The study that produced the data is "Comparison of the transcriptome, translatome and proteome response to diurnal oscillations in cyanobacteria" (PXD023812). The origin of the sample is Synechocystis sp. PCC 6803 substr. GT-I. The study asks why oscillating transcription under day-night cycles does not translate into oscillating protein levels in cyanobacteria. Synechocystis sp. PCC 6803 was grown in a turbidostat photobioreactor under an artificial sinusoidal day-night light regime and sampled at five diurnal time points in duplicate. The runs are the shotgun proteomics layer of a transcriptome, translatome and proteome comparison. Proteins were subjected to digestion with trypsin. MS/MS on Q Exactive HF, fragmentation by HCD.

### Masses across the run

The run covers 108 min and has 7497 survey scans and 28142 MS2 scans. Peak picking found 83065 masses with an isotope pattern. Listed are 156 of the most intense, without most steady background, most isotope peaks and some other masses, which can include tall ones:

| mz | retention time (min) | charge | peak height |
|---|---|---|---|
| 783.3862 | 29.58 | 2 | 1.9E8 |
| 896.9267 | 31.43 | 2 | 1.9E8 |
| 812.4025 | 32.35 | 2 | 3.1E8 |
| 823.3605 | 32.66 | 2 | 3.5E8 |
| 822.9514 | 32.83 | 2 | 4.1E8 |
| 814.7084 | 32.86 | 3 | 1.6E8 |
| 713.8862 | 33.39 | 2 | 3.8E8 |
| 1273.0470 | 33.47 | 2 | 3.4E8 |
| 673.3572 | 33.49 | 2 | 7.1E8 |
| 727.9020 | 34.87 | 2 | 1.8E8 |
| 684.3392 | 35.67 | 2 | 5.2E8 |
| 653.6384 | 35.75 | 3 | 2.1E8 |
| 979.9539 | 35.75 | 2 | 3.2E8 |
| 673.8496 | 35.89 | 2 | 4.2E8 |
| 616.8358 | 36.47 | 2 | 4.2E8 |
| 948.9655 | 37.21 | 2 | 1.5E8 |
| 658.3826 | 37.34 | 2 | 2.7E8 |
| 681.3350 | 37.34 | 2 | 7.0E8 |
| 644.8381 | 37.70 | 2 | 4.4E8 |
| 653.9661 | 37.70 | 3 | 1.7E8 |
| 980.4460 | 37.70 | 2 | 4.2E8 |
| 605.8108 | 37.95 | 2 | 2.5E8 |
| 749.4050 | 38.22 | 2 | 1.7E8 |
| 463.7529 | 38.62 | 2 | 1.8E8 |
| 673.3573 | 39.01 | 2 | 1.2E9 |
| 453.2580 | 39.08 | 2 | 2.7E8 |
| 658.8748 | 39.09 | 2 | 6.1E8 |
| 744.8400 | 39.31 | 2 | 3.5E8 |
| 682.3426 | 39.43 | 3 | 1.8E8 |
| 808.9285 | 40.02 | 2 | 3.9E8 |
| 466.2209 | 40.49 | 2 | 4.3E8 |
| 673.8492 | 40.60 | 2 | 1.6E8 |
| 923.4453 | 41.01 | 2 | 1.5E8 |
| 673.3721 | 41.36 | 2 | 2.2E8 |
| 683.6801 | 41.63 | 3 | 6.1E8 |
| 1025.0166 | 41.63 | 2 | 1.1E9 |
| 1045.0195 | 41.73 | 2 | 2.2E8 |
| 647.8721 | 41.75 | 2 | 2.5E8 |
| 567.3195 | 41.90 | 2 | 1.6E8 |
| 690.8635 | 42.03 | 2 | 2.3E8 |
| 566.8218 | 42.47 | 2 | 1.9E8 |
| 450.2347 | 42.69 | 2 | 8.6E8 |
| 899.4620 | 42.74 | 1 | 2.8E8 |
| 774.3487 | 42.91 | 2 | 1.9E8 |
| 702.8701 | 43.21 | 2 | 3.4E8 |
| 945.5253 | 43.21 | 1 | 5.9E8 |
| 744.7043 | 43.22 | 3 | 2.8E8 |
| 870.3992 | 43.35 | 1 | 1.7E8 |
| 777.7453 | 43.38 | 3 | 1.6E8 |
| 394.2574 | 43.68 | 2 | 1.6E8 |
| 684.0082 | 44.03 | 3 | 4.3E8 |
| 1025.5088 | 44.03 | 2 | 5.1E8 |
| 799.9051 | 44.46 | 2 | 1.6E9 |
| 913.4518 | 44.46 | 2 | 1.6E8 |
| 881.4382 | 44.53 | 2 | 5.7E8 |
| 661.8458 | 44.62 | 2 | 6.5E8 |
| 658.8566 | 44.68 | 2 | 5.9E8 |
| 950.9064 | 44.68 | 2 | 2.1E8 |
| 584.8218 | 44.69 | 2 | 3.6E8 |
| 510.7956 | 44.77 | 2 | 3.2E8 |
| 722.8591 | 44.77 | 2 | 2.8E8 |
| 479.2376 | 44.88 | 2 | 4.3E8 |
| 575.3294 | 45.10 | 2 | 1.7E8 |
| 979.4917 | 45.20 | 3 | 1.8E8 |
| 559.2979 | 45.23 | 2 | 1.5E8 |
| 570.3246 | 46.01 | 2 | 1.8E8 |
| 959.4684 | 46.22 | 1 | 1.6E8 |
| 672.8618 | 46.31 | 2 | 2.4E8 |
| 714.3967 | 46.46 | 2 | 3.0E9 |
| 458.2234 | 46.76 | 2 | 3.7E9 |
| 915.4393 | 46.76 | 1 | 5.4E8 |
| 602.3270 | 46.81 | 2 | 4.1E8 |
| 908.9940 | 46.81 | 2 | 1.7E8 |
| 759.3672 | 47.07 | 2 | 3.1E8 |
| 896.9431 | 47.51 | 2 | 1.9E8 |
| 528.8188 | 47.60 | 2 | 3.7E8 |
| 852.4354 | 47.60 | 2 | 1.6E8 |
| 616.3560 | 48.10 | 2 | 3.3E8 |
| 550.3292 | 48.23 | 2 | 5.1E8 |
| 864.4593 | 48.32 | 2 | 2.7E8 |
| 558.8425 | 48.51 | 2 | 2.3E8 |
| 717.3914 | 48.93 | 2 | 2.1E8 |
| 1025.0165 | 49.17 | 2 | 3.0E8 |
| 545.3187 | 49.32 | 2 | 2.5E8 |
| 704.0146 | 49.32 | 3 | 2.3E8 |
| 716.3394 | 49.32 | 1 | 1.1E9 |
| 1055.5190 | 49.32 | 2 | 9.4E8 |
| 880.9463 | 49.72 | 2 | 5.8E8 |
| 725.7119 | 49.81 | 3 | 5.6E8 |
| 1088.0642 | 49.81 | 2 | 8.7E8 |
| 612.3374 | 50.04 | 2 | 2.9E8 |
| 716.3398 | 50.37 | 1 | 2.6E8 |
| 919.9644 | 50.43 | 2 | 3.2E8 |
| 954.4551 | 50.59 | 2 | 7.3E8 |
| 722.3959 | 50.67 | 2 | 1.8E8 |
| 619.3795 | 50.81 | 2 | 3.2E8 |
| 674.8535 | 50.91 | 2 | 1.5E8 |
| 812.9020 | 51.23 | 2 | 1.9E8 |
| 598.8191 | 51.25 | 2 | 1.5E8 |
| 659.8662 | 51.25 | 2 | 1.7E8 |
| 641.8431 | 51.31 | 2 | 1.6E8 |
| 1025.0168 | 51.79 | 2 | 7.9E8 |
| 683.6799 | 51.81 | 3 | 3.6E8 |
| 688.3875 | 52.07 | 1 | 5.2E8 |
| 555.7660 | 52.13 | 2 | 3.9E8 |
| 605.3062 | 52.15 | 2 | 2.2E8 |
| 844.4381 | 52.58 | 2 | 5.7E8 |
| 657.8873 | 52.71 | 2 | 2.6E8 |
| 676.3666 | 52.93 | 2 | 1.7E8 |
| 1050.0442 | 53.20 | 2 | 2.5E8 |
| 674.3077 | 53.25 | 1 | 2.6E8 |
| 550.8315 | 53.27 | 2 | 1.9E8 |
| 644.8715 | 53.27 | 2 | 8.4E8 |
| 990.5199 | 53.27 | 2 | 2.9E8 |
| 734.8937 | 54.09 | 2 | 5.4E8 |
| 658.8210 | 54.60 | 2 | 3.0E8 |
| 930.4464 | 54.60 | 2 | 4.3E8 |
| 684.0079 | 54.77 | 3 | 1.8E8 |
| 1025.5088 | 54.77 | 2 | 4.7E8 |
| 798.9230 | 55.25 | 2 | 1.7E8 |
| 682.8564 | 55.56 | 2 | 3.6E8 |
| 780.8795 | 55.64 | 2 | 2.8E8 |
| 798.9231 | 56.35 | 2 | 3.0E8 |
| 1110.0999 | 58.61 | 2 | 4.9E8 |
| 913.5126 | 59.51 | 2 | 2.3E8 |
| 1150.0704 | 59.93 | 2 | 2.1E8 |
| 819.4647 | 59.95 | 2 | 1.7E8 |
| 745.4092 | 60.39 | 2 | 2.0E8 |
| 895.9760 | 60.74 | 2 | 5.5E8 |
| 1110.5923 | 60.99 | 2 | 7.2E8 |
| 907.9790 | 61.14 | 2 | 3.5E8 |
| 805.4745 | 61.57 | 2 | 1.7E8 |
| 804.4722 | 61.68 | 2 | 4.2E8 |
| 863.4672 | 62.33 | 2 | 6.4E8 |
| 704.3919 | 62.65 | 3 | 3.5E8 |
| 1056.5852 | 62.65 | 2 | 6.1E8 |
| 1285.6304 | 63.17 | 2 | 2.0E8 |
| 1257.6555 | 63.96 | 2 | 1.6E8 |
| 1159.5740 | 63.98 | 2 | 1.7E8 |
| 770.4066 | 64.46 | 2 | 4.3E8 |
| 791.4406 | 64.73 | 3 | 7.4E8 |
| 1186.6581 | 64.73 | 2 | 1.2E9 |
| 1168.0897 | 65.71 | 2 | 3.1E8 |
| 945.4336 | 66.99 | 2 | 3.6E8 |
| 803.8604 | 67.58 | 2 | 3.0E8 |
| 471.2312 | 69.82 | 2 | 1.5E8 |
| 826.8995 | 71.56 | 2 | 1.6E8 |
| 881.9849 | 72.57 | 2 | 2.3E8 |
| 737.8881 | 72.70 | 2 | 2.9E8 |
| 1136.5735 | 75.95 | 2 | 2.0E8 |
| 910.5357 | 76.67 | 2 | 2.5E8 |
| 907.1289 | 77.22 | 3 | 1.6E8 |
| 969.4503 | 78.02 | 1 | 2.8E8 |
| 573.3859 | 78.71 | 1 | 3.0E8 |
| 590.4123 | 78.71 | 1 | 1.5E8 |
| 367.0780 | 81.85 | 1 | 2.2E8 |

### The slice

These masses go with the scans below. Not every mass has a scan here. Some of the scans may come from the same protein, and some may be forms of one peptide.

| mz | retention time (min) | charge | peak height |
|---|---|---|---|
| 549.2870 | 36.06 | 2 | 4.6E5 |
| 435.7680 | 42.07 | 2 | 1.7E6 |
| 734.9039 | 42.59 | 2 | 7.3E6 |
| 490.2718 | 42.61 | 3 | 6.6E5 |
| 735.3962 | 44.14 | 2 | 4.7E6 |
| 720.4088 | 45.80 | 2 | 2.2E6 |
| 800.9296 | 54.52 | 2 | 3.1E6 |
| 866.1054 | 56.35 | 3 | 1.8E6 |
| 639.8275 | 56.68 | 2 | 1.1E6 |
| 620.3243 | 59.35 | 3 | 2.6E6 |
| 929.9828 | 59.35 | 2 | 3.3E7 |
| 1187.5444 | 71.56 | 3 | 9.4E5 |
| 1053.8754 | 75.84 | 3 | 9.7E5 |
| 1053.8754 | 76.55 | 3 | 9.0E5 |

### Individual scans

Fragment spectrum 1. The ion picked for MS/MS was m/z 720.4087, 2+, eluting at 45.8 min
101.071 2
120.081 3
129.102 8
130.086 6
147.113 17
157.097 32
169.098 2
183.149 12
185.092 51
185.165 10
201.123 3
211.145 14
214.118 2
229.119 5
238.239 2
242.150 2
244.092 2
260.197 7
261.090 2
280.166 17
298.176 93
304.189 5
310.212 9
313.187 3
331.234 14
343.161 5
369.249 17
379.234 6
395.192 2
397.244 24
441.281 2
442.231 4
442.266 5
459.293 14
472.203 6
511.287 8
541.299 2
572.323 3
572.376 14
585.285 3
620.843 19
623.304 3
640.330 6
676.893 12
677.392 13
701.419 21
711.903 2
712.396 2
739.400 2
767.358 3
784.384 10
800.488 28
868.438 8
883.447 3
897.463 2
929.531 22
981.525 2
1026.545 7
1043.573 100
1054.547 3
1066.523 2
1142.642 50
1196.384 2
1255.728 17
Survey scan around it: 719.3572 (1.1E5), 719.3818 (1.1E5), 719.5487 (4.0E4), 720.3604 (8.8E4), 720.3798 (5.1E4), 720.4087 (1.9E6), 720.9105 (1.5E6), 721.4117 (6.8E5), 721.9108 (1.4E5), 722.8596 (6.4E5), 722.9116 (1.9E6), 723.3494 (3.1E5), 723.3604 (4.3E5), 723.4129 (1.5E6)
Assigned peaks: imm. Q at 101.071, y1-H2O at 129.102, y1-NH3 at 130.086, y1 at 147.113, a2 at 157.097, int(PL-CO) at 183.149, b2 at 185.092, int(EV-CO) at 201.123, int(PL) at 211.145, int(VN) at 214.118, int(EV) at 229.119, int(LQ) at 242.150, int(NE) at 244.092, y2 at 260.197, b3-H2O at 280.166, b3 at 298.176, int(PLV) at 310.212, int(LQA) at 313.187, y3 at 331.234, int(VNE) at 343.161, a4 at 369.249, b4-H2O at 379.234, b4 at 397.244, y4-H2O at 441.281, int(VNEV) at 442.231, y4-NH3 at 442.266, y4 at 459.293, int(NEVE) at 472.203, b5 at 511.287, y5 at 572.376, b6-NH3 at 623.304, b6 at 640.330, y12(2+) at 676.893, y12(2+) 13C at 677.392, y6 at 701.419, p-NH3(2+) at 711.903, b7 at 739.400, y7 at 800.488, b8 at 868.438, y8 at 929.531, b9 at 981.525, y9-NH3 at 1026.545, y9 at 1043.573, y10 at 1142.642, y11 at 1255.728
Ranked matches: {"SPLVNEVELQAIK": "99%"}
From: Ferredoxin-dependent glutamate synthase 2 (gltS, P55038)

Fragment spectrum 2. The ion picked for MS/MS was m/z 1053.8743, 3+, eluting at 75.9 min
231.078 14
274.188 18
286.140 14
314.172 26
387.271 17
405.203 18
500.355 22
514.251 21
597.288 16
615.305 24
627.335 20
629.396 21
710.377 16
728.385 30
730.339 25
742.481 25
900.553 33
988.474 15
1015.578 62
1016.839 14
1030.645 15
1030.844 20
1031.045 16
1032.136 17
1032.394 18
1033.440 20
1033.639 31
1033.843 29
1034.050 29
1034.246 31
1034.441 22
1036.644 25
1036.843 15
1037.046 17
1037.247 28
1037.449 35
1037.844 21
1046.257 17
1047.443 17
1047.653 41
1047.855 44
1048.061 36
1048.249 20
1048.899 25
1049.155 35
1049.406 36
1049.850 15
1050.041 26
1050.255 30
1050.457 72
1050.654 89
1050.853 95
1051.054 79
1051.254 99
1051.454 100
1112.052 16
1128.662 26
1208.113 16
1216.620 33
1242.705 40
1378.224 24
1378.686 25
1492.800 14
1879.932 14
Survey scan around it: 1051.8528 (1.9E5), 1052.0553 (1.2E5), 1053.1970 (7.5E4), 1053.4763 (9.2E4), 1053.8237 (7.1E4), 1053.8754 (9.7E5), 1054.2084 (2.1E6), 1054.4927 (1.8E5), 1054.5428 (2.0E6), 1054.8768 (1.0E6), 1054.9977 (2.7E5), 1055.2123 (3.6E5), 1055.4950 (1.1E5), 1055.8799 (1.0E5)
Assigned peaks: y2 at 274.188, b3 at 314.172, y3 at 387.271, y4 at 500.355, b5 at 514.251, b6 at 627.335, y5 at 629.396, b7-H2O at 710.377, b7 at 728.385, y6 at 742.481, y8 at 900.553, y9 at 1015.578, y10 at 1128.662, y22-NH3(2+) at 1208.113, y22(2+) at 1216.620, y11 at 1242.705, y13 at 1492.800, y17 at 1879.932
Ranked matches: {"AELEALTPIVN(+0.98)QANSDSYNLDSALELLVR": "55%", "AELEALTPIVNQAN(+0.98)SDSYNLDSALELLVR": "25%", "AELEALTPIVNQ(+0.98)ANSDSYNLDSALELLVR": "10%"}
From: Ferredoxin-dependent glutamate synthase 2 (gltS, P55038)

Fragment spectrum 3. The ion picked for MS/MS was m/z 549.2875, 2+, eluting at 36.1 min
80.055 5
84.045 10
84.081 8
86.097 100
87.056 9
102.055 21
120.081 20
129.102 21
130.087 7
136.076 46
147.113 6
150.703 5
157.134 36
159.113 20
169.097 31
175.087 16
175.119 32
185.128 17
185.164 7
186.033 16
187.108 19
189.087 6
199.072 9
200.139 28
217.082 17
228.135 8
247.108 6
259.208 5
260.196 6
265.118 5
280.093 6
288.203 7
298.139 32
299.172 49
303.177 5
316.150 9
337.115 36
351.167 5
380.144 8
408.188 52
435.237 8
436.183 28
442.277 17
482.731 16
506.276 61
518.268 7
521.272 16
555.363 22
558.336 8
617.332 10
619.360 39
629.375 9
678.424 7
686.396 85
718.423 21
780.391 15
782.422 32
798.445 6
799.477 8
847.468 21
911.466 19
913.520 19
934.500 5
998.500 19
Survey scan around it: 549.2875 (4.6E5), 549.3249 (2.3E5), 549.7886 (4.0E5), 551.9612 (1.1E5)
Assigned peaks: imm. E-H2O at 84.045, imm. L/I at 86.097, imm. E at 102.055, imm. Y at 136.076, a2 at 159.113, b2-H2O at 169.097, y1 at 175.119, b2 at 187.108, y2 at 288.203, b3-H2O at 298.139, b3 at 316.150, int(SEY) at 380.144, y3 at 435.237, y4-CH4SO at 442.277, y4 at 506.276, y5-CH4SO at 555.363, y5 at 619.360, y6-CH4SO at 718.423, y6 at 782.422, y7-CH4SO at 847.468, y7 at 911.466, y8-CH4SO at 934.500, y8 at 998.500
Ranked matches: {"VSEYIAM(+15.99)LR": "99%"}
From: Ferredoxin-dependent glutamate synthase 2 (gltS, P55038)

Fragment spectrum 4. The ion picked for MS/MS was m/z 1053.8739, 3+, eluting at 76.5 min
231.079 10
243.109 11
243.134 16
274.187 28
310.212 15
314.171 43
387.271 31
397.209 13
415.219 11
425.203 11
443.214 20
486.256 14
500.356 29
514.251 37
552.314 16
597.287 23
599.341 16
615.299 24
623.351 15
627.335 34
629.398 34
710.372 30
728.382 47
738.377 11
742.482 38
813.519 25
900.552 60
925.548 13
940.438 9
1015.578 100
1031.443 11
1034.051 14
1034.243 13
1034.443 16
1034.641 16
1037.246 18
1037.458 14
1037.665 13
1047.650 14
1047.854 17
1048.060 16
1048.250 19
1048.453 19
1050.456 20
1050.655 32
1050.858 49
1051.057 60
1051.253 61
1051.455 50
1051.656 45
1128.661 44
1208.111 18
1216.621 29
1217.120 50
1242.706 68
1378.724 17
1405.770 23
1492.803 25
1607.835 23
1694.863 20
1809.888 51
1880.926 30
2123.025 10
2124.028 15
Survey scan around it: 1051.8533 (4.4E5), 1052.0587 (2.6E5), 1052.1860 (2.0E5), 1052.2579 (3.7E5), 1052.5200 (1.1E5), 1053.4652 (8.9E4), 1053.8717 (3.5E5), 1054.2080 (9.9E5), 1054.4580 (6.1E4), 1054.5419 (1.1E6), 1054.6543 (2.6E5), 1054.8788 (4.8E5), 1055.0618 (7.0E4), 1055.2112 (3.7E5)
Assigned peaks: int(NQ) at 243.109, int(EL) at 243.134, y2 at 274.187, int(PIV) at 310.212, b3 at 314.171, y3 at 387.271, a4 at 415.219, b4-H2O at 425.203, b4 at 443.214, a5 at 486.256, y4 at 500.356, b5 at 514.251, int(PIVNQ) at 552.314, a6 at 599.341, int(PIVNQA) at 623.351, b6 at 627.335, y5 at 629.398, b7-H2O at 710.372, b7 at 728.382, y6 at 742.482, y7 at 813.519, y8 at 900.552, y9 at 1015.578, y10 at 1128.661, y22-NH3(2+) at 1208.111, y22(2+) at 1216.621, y22(2+) 13C at 1217.120, y11 at 1242.706, y12 at 1405.770, y13 at 1492.803, y14 at 1607.835, y15 at 1694.863, y16 at 1809.888, y17 at 1880.926, y19 at 2123.025, y19 13C at 2124.028
Ranked matches: {"AELEALTPIVNQAN(+0.98)SDSYNLDSALELLVR": "90%", "AELEALTPIVN(+0.98)QANSDSYNLDSALELLVR": "5%"}
From: Ferredoxin-dependent glutamate synthase 2 (gltS, P55038)

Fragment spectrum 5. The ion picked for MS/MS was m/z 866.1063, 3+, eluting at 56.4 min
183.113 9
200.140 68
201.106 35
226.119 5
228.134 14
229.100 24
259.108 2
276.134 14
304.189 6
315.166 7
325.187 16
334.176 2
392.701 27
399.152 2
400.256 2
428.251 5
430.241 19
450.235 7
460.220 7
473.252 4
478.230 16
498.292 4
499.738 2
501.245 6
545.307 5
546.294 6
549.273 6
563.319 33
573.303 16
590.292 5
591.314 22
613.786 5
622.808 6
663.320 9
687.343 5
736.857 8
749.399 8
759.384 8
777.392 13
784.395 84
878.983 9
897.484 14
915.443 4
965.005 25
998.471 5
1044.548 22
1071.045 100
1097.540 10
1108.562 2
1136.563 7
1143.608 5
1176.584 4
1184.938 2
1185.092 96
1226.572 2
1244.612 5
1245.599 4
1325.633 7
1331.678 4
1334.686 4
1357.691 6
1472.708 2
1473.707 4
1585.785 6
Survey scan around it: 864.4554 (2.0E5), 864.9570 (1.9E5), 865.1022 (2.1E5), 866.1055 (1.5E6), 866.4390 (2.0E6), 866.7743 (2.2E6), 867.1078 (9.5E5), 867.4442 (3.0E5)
Assigned peaks: a2 at 200.140, int(PM-CO) at 201.106, int(PQ) at 226.119, b2 at 228.134, int(PM) at 229.100, b3 at 325.187, y7(2+) at 392.701, y4 at 430.241, y6 at 687.343, y7 at 784.395, y16(2+) at 878.983, y8 at 897.484, y18(2+) at 965.005, y9 at 1044.548, y20(2+) at 1071.045, y21(2+) at 1136.563, y10 at 1143.608, y22-NH3(2+) at 1176.584, y22(2+) at 1185.092, y12 at 1331.678
Ranked matches: {"NLPMPDGDRLGVGMVFLPQEPSAR": "99%"}
From: Ferredoxin-dependent glutamate synthase 2 (gltS, P55038)

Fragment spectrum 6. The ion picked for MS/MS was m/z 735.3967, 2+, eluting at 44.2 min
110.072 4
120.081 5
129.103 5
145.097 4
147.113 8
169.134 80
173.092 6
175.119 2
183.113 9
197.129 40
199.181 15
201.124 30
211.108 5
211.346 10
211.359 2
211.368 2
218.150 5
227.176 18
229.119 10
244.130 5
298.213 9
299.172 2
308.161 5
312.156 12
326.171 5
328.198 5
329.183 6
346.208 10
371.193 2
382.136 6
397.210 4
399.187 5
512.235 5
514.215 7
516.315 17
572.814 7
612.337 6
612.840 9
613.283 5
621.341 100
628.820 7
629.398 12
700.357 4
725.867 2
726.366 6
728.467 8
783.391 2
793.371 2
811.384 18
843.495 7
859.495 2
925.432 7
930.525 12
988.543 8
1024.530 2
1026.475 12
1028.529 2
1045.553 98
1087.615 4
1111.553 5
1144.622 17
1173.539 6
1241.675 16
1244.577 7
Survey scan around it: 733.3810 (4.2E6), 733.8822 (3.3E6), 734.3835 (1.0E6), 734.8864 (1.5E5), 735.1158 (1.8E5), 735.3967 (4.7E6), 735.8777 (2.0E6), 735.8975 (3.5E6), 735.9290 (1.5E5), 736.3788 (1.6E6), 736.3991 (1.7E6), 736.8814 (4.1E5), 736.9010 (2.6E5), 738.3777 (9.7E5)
Assigned peaks: y1-H2O at 129.103, y1 at 147.113, int(VP-CO) at 169.134, int(VP) at 197.129, a2 at 201.124, b2-H2O at 211.108, y2 at 218.150, b2 at 229.119, int(GIQ) at 299.172, b3-H2O at 308.161, int(PVN(+0.98)) at 312.156, b3 at 326.171, y3-H2O at 328.198, y3-NH3 at 329.183, y3 at 346.208, int(PVN(+0.98)S) at 399.187, int(PVN(+0.98)SD) at 514.215, y5 at 516.315, y11(2+) at 572.814, y12-H2O(2+) at 612.337, y12-H2O(2+) 13C at 612.840, int(PVN(+0.98)SDV) at 613.283, y12(2+) at 621.341, y6 at 629.398, y7 at 728.467, y8 at 843.495, y9 at 930.525, y10-NH3 at 1028.529, y10 at 1045.553, y11 at 1144.622, y12 at 1241.675
Ranked matches: {"EVPVN(+0.98)SDVLGIQAK": "99%"}
From: Ferredoxin-dependent glutamate synthase 2 (gltS, P55038)

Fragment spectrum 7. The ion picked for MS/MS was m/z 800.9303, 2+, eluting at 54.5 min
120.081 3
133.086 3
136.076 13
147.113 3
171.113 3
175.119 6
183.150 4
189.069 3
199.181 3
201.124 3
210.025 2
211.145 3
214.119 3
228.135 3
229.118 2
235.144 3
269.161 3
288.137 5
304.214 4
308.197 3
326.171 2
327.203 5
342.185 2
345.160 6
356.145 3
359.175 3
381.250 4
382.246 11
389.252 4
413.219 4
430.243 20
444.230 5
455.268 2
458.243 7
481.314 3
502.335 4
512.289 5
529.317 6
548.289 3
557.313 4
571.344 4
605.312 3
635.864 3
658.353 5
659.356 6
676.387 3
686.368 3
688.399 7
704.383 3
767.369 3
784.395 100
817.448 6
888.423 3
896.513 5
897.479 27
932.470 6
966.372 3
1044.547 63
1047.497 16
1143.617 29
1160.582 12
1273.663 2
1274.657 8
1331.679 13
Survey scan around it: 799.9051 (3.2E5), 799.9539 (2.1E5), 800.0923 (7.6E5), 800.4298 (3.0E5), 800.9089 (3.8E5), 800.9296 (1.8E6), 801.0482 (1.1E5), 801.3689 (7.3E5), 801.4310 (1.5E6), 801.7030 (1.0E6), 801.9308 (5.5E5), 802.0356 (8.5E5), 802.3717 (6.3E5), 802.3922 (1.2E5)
Relative to scan 5, the neutral mass is about 995.45 Da lighter. The peaks in common include scan 5's y4, y7, y8, y9, y10 and y12.
Assigned peaks: imm. F at 120.081, b2 at 171.113, y1 at 175.119, int(LP-CO) at 183.150, int(GM) at 189.069, int(LP) at 211.145, int(GVG) at 214.119, int(VGM) at 288.137, b4 at 327.203, int(GVGM) at 345.160, y4-NH3 at 413.219, y4 at 430.243, b5 at 458.243, a6 at 529.317, b6 at 557.313, a7 at 676.387, b7-H2O at 686.368, b7 at 704.383, y7-NH3 at 767.369, y7 at 784.395, b9-H2O at 896.513, y8 at 897.479, y9 at 1044.547, y10 at 1143.617, y11 at 1274.657, y12 at 1331.679
Ranked matches: {"LGVGMVFLPQEPSAR": "99%"}
From: Ferredoxin-dependent glutamate synthase 2 (gltS, P55038)

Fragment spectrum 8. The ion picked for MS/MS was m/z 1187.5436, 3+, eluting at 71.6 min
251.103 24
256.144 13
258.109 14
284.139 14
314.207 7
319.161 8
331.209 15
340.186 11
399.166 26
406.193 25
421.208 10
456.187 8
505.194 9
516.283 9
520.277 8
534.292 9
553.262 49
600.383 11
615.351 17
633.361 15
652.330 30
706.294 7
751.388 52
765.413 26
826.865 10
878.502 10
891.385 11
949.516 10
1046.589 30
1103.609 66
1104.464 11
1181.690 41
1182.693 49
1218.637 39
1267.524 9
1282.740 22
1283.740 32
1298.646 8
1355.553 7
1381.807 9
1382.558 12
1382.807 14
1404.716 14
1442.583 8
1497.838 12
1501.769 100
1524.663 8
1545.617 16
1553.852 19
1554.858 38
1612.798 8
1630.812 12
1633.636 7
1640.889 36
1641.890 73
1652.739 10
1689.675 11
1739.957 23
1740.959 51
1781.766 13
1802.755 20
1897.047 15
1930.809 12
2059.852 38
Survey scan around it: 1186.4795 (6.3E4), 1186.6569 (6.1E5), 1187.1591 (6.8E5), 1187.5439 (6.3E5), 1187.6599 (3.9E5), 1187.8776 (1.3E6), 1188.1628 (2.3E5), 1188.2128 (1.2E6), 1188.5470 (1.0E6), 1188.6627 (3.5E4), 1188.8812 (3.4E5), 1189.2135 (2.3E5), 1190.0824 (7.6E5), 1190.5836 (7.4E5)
Assigned peaks: a2 at 251.103, int(PW-CO) at 256.144, int(QE) at 258.109, int(PW) at 284.139, y3 at 319.161, int(PEI) at 340.186, int(PWD) at 399.166, y4 at 406.193, int(YSGL) at 421.208, int(PWDG) at 456.187, b4 at 505.194, y5 at 553.262, y6 at 652.330, y14(2+) at 751.388, y7 at 765.413, y8 at 878.502, y10 at 1046.589, y11 at 1103.609, b9 at 1104.464, y12 at 1218.637, b11 at 1382.558, y13 at 1404.716, y14 at 1501.769, b12 at 1545.617, y15-H2O at 1612.798, y15 at 1630.812, b14 at 1689.675, b15 at 1802.755, b16 at 1930.809, b17 at 2059.852
Ranked matches: {"DYPEISDFHDYYSGLQEPWDGPALLVFSDGK": "99%"}
From: Ferredoxin-dependent glutamate synthase 2 (gltS, P55038)
Probably mixed in: LVTYGVVSGDVTPIEEIGLVGVR (2+), giving b3 at 314.207, y3 at 331.209, b5 at 534.292, y6 at 600.383, b6 at 633.361, y11 at 1181.690, y12 at 1282.740, y13 at 1381.807, y15 at 1553.852, y16 at 1640.889, y17 at 1739.957

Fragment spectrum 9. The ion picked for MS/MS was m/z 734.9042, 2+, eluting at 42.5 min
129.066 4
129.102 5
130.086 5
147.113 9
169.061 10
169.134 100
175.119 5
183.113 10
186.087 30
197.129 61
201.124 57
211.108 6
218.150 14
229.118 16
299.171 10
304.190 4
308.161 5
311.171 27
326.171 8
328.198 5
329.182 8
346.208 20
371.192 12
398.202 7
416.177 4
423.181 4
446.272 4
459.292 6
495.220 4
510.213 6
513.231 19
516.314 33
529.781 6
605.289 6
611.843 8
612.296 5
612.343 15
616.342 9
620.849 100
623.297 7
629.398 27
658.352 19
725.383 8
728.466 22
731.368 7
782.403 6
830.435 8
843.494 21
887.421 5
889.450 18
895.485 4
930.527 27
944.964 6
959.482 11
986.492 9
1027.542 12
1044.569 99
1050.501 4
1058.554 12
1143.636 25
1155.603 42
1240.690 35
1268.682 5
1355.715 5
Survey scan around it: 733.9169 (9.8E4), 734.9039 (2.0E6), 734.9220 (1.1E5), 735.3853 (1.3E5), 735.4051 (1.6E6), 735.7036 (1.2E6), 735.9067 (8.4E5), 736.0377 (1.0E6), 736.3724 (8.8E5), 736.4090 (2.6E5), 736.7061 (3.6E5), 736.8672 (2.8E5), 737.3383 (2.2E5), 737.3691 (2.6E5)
Relative to scan 6, the neutral mass is about 0.99 Da lighter. The peaks in common include scan 6's y1, y2, y3, y5, y6, y7, y8 and y9. Moved by the same mass, divided by the ion's charge: scan 6's y10 to 1044.569, y11 to 1143.636, y12 to 1240.690, y12(2+) to 620.849.
Assigned peaks: y1-H2O at 129.102, y1-NH3 at 130.086, y1 at 147.113, int(VP-CO) at 169.134, int(VP) at 197.129, a2 at 201.124, b2-H2O at 211.108, y2 at 218.150, b2 at 229.118, b3-H2O at 308.161, int(PVN) at 311.171, b3 at 326.171, y3-H2O at 328.198, y3-NH3 at 329.182, y3 at 346.208, int(PVNS) at 398.202, int(VNSD) at 416.177, y4 at 459.292, int(PVNSD) at 513.231, y5 at 516.314, y12-H2O(2+) at 611.843, int(PVNSDV) at 612.296, y12(2+) at 620.849, y6 at 629.398, y7 at 728.466, y8 at 843.494, y9 at 930.527, y10-NH3 at 1027.542, y10 at 1044.569, y11 at 1143.636, y12 at 1240.690
Ranked matches: {"EVPVNSDVLGIQAK": "99%"}
From: Ferredoxin-dependent glutamate synthase 2 (gltS, P55038)
Probably mixed in: GQLEPGMHSIPVEVDQEIAR (3+), giving y1 at 175.119, b2 at 186.087, b3 at 299.171, y5 at 616.342, y6 at 731.368, y7 at 830.435, y8 at 959.482, b10 at 1050.501, y9 at 1058.554, y10 at 1155.603, y11 at 1268.682, y12 at 1355.715

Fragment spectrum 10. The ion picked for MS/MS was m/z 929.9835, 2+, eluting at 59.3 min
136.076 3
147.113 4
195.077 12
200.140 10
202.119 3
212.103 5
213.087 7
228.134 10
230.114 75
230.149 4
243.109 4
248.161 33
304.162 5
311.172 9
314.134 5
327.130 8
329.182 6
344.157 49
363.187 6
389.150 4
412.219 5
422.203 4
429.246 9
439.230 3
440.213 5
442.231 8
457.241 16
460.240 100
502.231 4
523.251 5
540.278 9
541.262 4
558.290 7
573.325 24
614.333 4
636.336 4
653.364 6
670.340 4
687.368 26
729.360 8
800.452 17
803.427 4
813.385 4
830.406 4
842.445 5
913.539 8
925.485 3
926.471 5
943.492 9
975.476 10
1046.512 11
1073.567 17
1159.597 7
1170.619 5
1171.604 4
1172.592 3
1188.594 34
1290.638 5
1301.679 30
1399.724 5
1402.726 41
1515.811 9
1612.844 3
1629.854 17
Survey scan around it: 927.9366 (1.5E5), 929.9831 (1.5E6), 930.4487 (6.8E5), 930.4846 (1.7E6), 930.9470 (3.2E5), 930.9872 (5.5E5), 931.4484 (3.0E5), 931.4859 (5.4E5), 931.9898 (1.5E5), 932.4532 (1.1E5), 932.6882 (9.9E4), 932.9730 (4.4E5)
Assigned peaks: y1 at 147.113, int(NL-CO) at 200.140, a2 at 202.119, b2-H2O at 212.103, b2-NH3 at 213.087, int(NL) at 228.134, b2 at 230.114, y2-H2O at 230.149, int(QN) at 243.109, y2 at 248.161, int(NLT-H2O) at 311.172, int(PDT) at 314.134, b3-NH3 at 327.130, int(NLT) at 329.182, b3 at 344.157, y3 at 363.187, int(LDC(+57.02)) at 389.150, a4 at 429.246, b4-H2O at 439.230, b4-NH3 at 440.213, y4-H2O at 442.231, b4 at 457.241, y4 at 460.240, int(LDC(+57.02)L) at 502.231, b5-H2O at 540.278, b5-NH3 at 541.262, b5 at 558.290, y5 at 573.325, b6-H2O at 653.364, y6-NH3 at 670.340, y6 at 687.368, y7 at 800.452, y8 at 913.539, y9 at 1073.567, b10 at 1172.592, y10 at 1188.594, y11 at 1301.679, b12 at 1399.724, y12 at 1402.726, y13 at 1515.811, y14 at 1629.854
Ranked matches: {"TQNLTLDC(+57.02)LLNLPDTK": "99%"}
From: Ferredoxin-dependent glutamate synthase 2 (gltS, P55038)

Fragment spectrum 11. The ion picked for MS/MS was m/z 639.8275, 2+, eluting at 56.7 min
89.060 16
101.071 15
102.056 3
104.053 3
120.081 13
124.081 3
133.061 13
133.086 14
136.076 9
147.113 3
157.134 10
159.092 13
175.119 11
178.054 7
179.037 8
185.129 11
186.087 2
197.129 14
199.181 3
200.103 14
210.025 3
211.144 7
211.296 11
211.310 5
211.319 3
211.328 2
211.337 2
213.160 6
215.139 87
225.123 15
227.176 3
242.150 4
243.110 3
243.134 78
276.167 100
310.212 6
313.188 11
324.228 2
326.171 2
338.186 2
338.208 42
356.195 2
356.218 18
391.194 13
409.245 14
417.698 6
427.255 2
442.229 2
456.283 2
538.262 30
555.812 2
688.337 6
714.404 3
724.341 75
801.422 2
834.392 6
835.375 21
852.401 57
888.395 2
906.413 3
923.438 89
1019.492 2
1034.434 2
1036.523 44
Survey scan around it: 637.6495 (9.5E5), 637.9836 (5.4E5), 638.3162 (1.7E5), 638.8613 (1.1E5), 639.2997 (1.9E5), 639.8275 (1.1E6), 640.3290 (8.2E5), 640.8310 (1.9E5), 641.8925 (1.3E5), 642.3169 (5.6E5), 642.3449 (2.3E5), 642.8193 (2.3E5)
Assigned peaks: imm. Q at 101.071, a1 at 102.056, imm. F at 120.081, int(LA-CO) at 157.134, imm. W at 159.092, y1 at 175.119, int(LA) at 185.129, int(LL-CO) at 199.181, int(AQ) at 200.103, a2 at 215.139, b2-H2O at 225.123, int(LL) at 227.176, b2 at 243.134, y2 at 276.167, int(LAQ) at 313.188, b3-H2O at 338.208, b3 at 356.218, y3 at 391.194, b4-H2O at 409.245, y6-H2O(2+) at 417.698, b4 at 427.255, y4 at 538.262, y5 at 724.341, y6-H2O at 834.392, y6-NH3 at 835.375, y6 at 852.401, y7-NH3 at 906.413, y7 at 923.438, y8-NH3 at 1019.492, y8 at 1036.523
Ranked matches: {"ELLAQWFN(+0.98)TR": "99%"}
From: Ferredoxin-dependent glutamate synthase 2 (gltS, P55038)

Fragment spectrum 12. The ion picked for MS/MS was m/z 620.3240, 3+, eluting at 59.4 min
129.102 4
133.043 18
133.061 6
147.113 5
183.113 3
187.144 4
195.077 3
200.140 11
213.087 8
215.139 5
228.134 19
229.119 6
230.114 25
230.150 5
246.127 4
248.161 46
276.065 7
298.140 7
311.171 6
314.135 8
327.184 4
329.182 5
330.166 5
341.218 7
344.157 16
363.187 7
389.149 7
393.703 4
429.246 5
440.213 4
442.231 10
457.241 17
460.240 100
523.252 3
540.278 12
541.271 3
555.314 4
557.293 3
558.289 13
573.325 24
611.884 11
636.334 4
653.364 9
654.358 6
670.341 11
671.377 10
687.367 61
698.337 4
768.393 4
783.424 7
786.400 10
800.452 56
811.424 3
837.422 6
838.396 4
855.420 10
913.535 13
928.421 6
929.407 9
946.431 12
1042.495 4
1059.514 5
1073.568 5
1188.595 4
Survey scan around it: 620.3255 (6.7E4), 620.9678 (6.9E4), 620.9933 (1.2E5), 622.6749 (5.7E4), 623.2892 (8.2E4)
Same neutral mass as scan 10, at another charge and at about the same time. Shared peaks include scan 10's y3, y4, y5, y6, y7, y8, y9 and y10.
Assigned peaks: y1-H2O at 129.102, imm. C(cam) at 133.043, y1 at 147.113, int(LT-CO) at 187.144, int(NL-CO) at 200.140, b2-NH3 at 213.087, int(LT) at 215.139, int(NL) at 228.134, int(LD) at 229.119, b2 at 230.114, y2-H2O at 230.150, y2 at 248.161, int(DC(+57.02)) at 276.065, int(NLT-H2O) at 311.171, int(PDT) at 314.135, int(NLT) at 329.182, int(TLD) at 330.166, int(LLN) at 341.218, b3 at 344.157, y3 at 363.187, int(LDC(+57.02)) at 389.149, a4 at 429.246, b4-NH3 at 440.213, y4-H2O at 442.231, b4 at 457.241, y4 at 460.240, b5-H2O at 540.278, y5-H2O at 555.314, b5 at 558.289, y5 at 573.325, b6-H2O at 653.364, y6-NH3 at 670.341, b6 at 671.377, y6 at 687.367, b7-H2O at 768.393, y7-NH3 at 783.424, b7 at 786.400, y7 at 800.452, y8 at 913.535, b8-H2O at 928.421, b8-NH3 at 929.407, b8 at 946.431, b9-NH3 at 1042.495, b9 at 1059.514, y9 at 1073.568, y10 at 1188.595
Ranked matches: {"TQNLTLDC(+57.02)LLNLPDTK": "99%"}
From: Ferredoxin-dependent glutamate synthase 2 (gltS, P55038)

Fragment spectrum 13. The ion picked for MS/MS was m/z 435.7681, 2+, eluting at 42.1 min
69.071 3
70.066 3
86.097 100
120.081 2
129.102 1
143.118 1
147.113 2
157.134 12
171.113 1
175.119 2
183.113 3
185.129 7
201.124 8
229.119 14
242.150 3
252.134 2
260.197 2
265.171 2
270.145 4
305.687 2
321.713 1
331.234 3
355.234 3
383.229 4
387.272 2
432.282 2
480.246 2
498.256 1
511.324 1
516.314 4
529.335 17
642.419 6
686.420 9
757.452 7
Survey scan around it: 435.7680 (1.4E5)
Assigned peaks: imm. P at 70.066, imm. L/I at 86.097, y1-H2O at 129.102, y1 at 147.113, int(AL-CO) at 157.134, int(AL) at 185.129, a2 at 201.124, b2 at 229.119, int(PTA-H2O) at 252.134, y2 at 260.197, y5(2+) at 265.171, int(PTA) at 270.145, y6(2+) at 321.713, y3 at 331.234, int(LPTA) at 383.229, y4 at 432.282, y5-H2O at 511.324, y5 at 529.335, y6 at 642.419, y7 at 757.452
Ranked matches: {"IDLPTALK": "99%"}
From: Ferredoxin-dependent glutamate synthase 2 (gltS, P55038)

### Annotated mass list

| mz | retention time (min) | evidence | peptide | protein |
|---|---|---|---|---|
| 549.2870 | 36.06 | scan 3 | VSEYIAM(+15.99)LR | gltS |
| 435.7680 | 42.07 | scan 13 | IDLPTALK | gltS |
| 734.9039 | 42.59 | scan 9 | EVPVNSDVLGIQAK | gltS |
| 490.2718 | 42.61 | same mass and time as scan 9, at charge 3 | EVPVNSDVLGIQAK | gltS |
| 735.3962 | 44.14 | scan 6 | EVPVN(+0.98)SDVLGIQAK | gltS |
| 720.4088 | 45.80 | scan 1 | SPLVNEVELQAIK | gltS |
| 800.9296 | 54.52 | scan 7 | LGVGMVFLPQEPSAR | gltS |
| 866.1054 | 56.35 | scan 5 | NLPMPDGDRLGVGMVFLPQEPSAR | gltS |
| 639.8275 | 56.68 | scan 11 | ELLAQWFN(+0.98)TR | gltS |
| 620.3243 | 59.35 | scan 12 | TQNLTLDC(+57.02)LLNLPDTK | gltS |
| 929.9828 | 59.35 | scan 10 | TQNLTLDC(+57.02)LLNLPDTK | gltS |
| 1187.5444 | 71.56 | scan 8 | DYPEISDFHDYYSGLQEPWDGPALLVFSDGK | gltS |
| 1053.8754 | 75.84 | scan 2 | AELEALTPIVN(+0.98)QANSDSYNLDSALELLVR (site uncertain) | gltS |
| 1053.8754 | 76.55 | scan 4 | AELEALTPIVNQAN(+0.98)SDSYNLDSALELLVR (site uncertain) | gltS |

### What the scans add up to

- Scans 1, 2, 3, 4, 5, 6, 7, 8, 9, 10, 11, 12 and 13: 10 peptides of Ferredoxin-dependent glutamate synthase 2 (gltS, P55038). These scans cover residues 89-122, 145-158, 291-319, 344-374, 579-591, 730-737, 1020-1028 and 1250-1265 of its 1556 residues.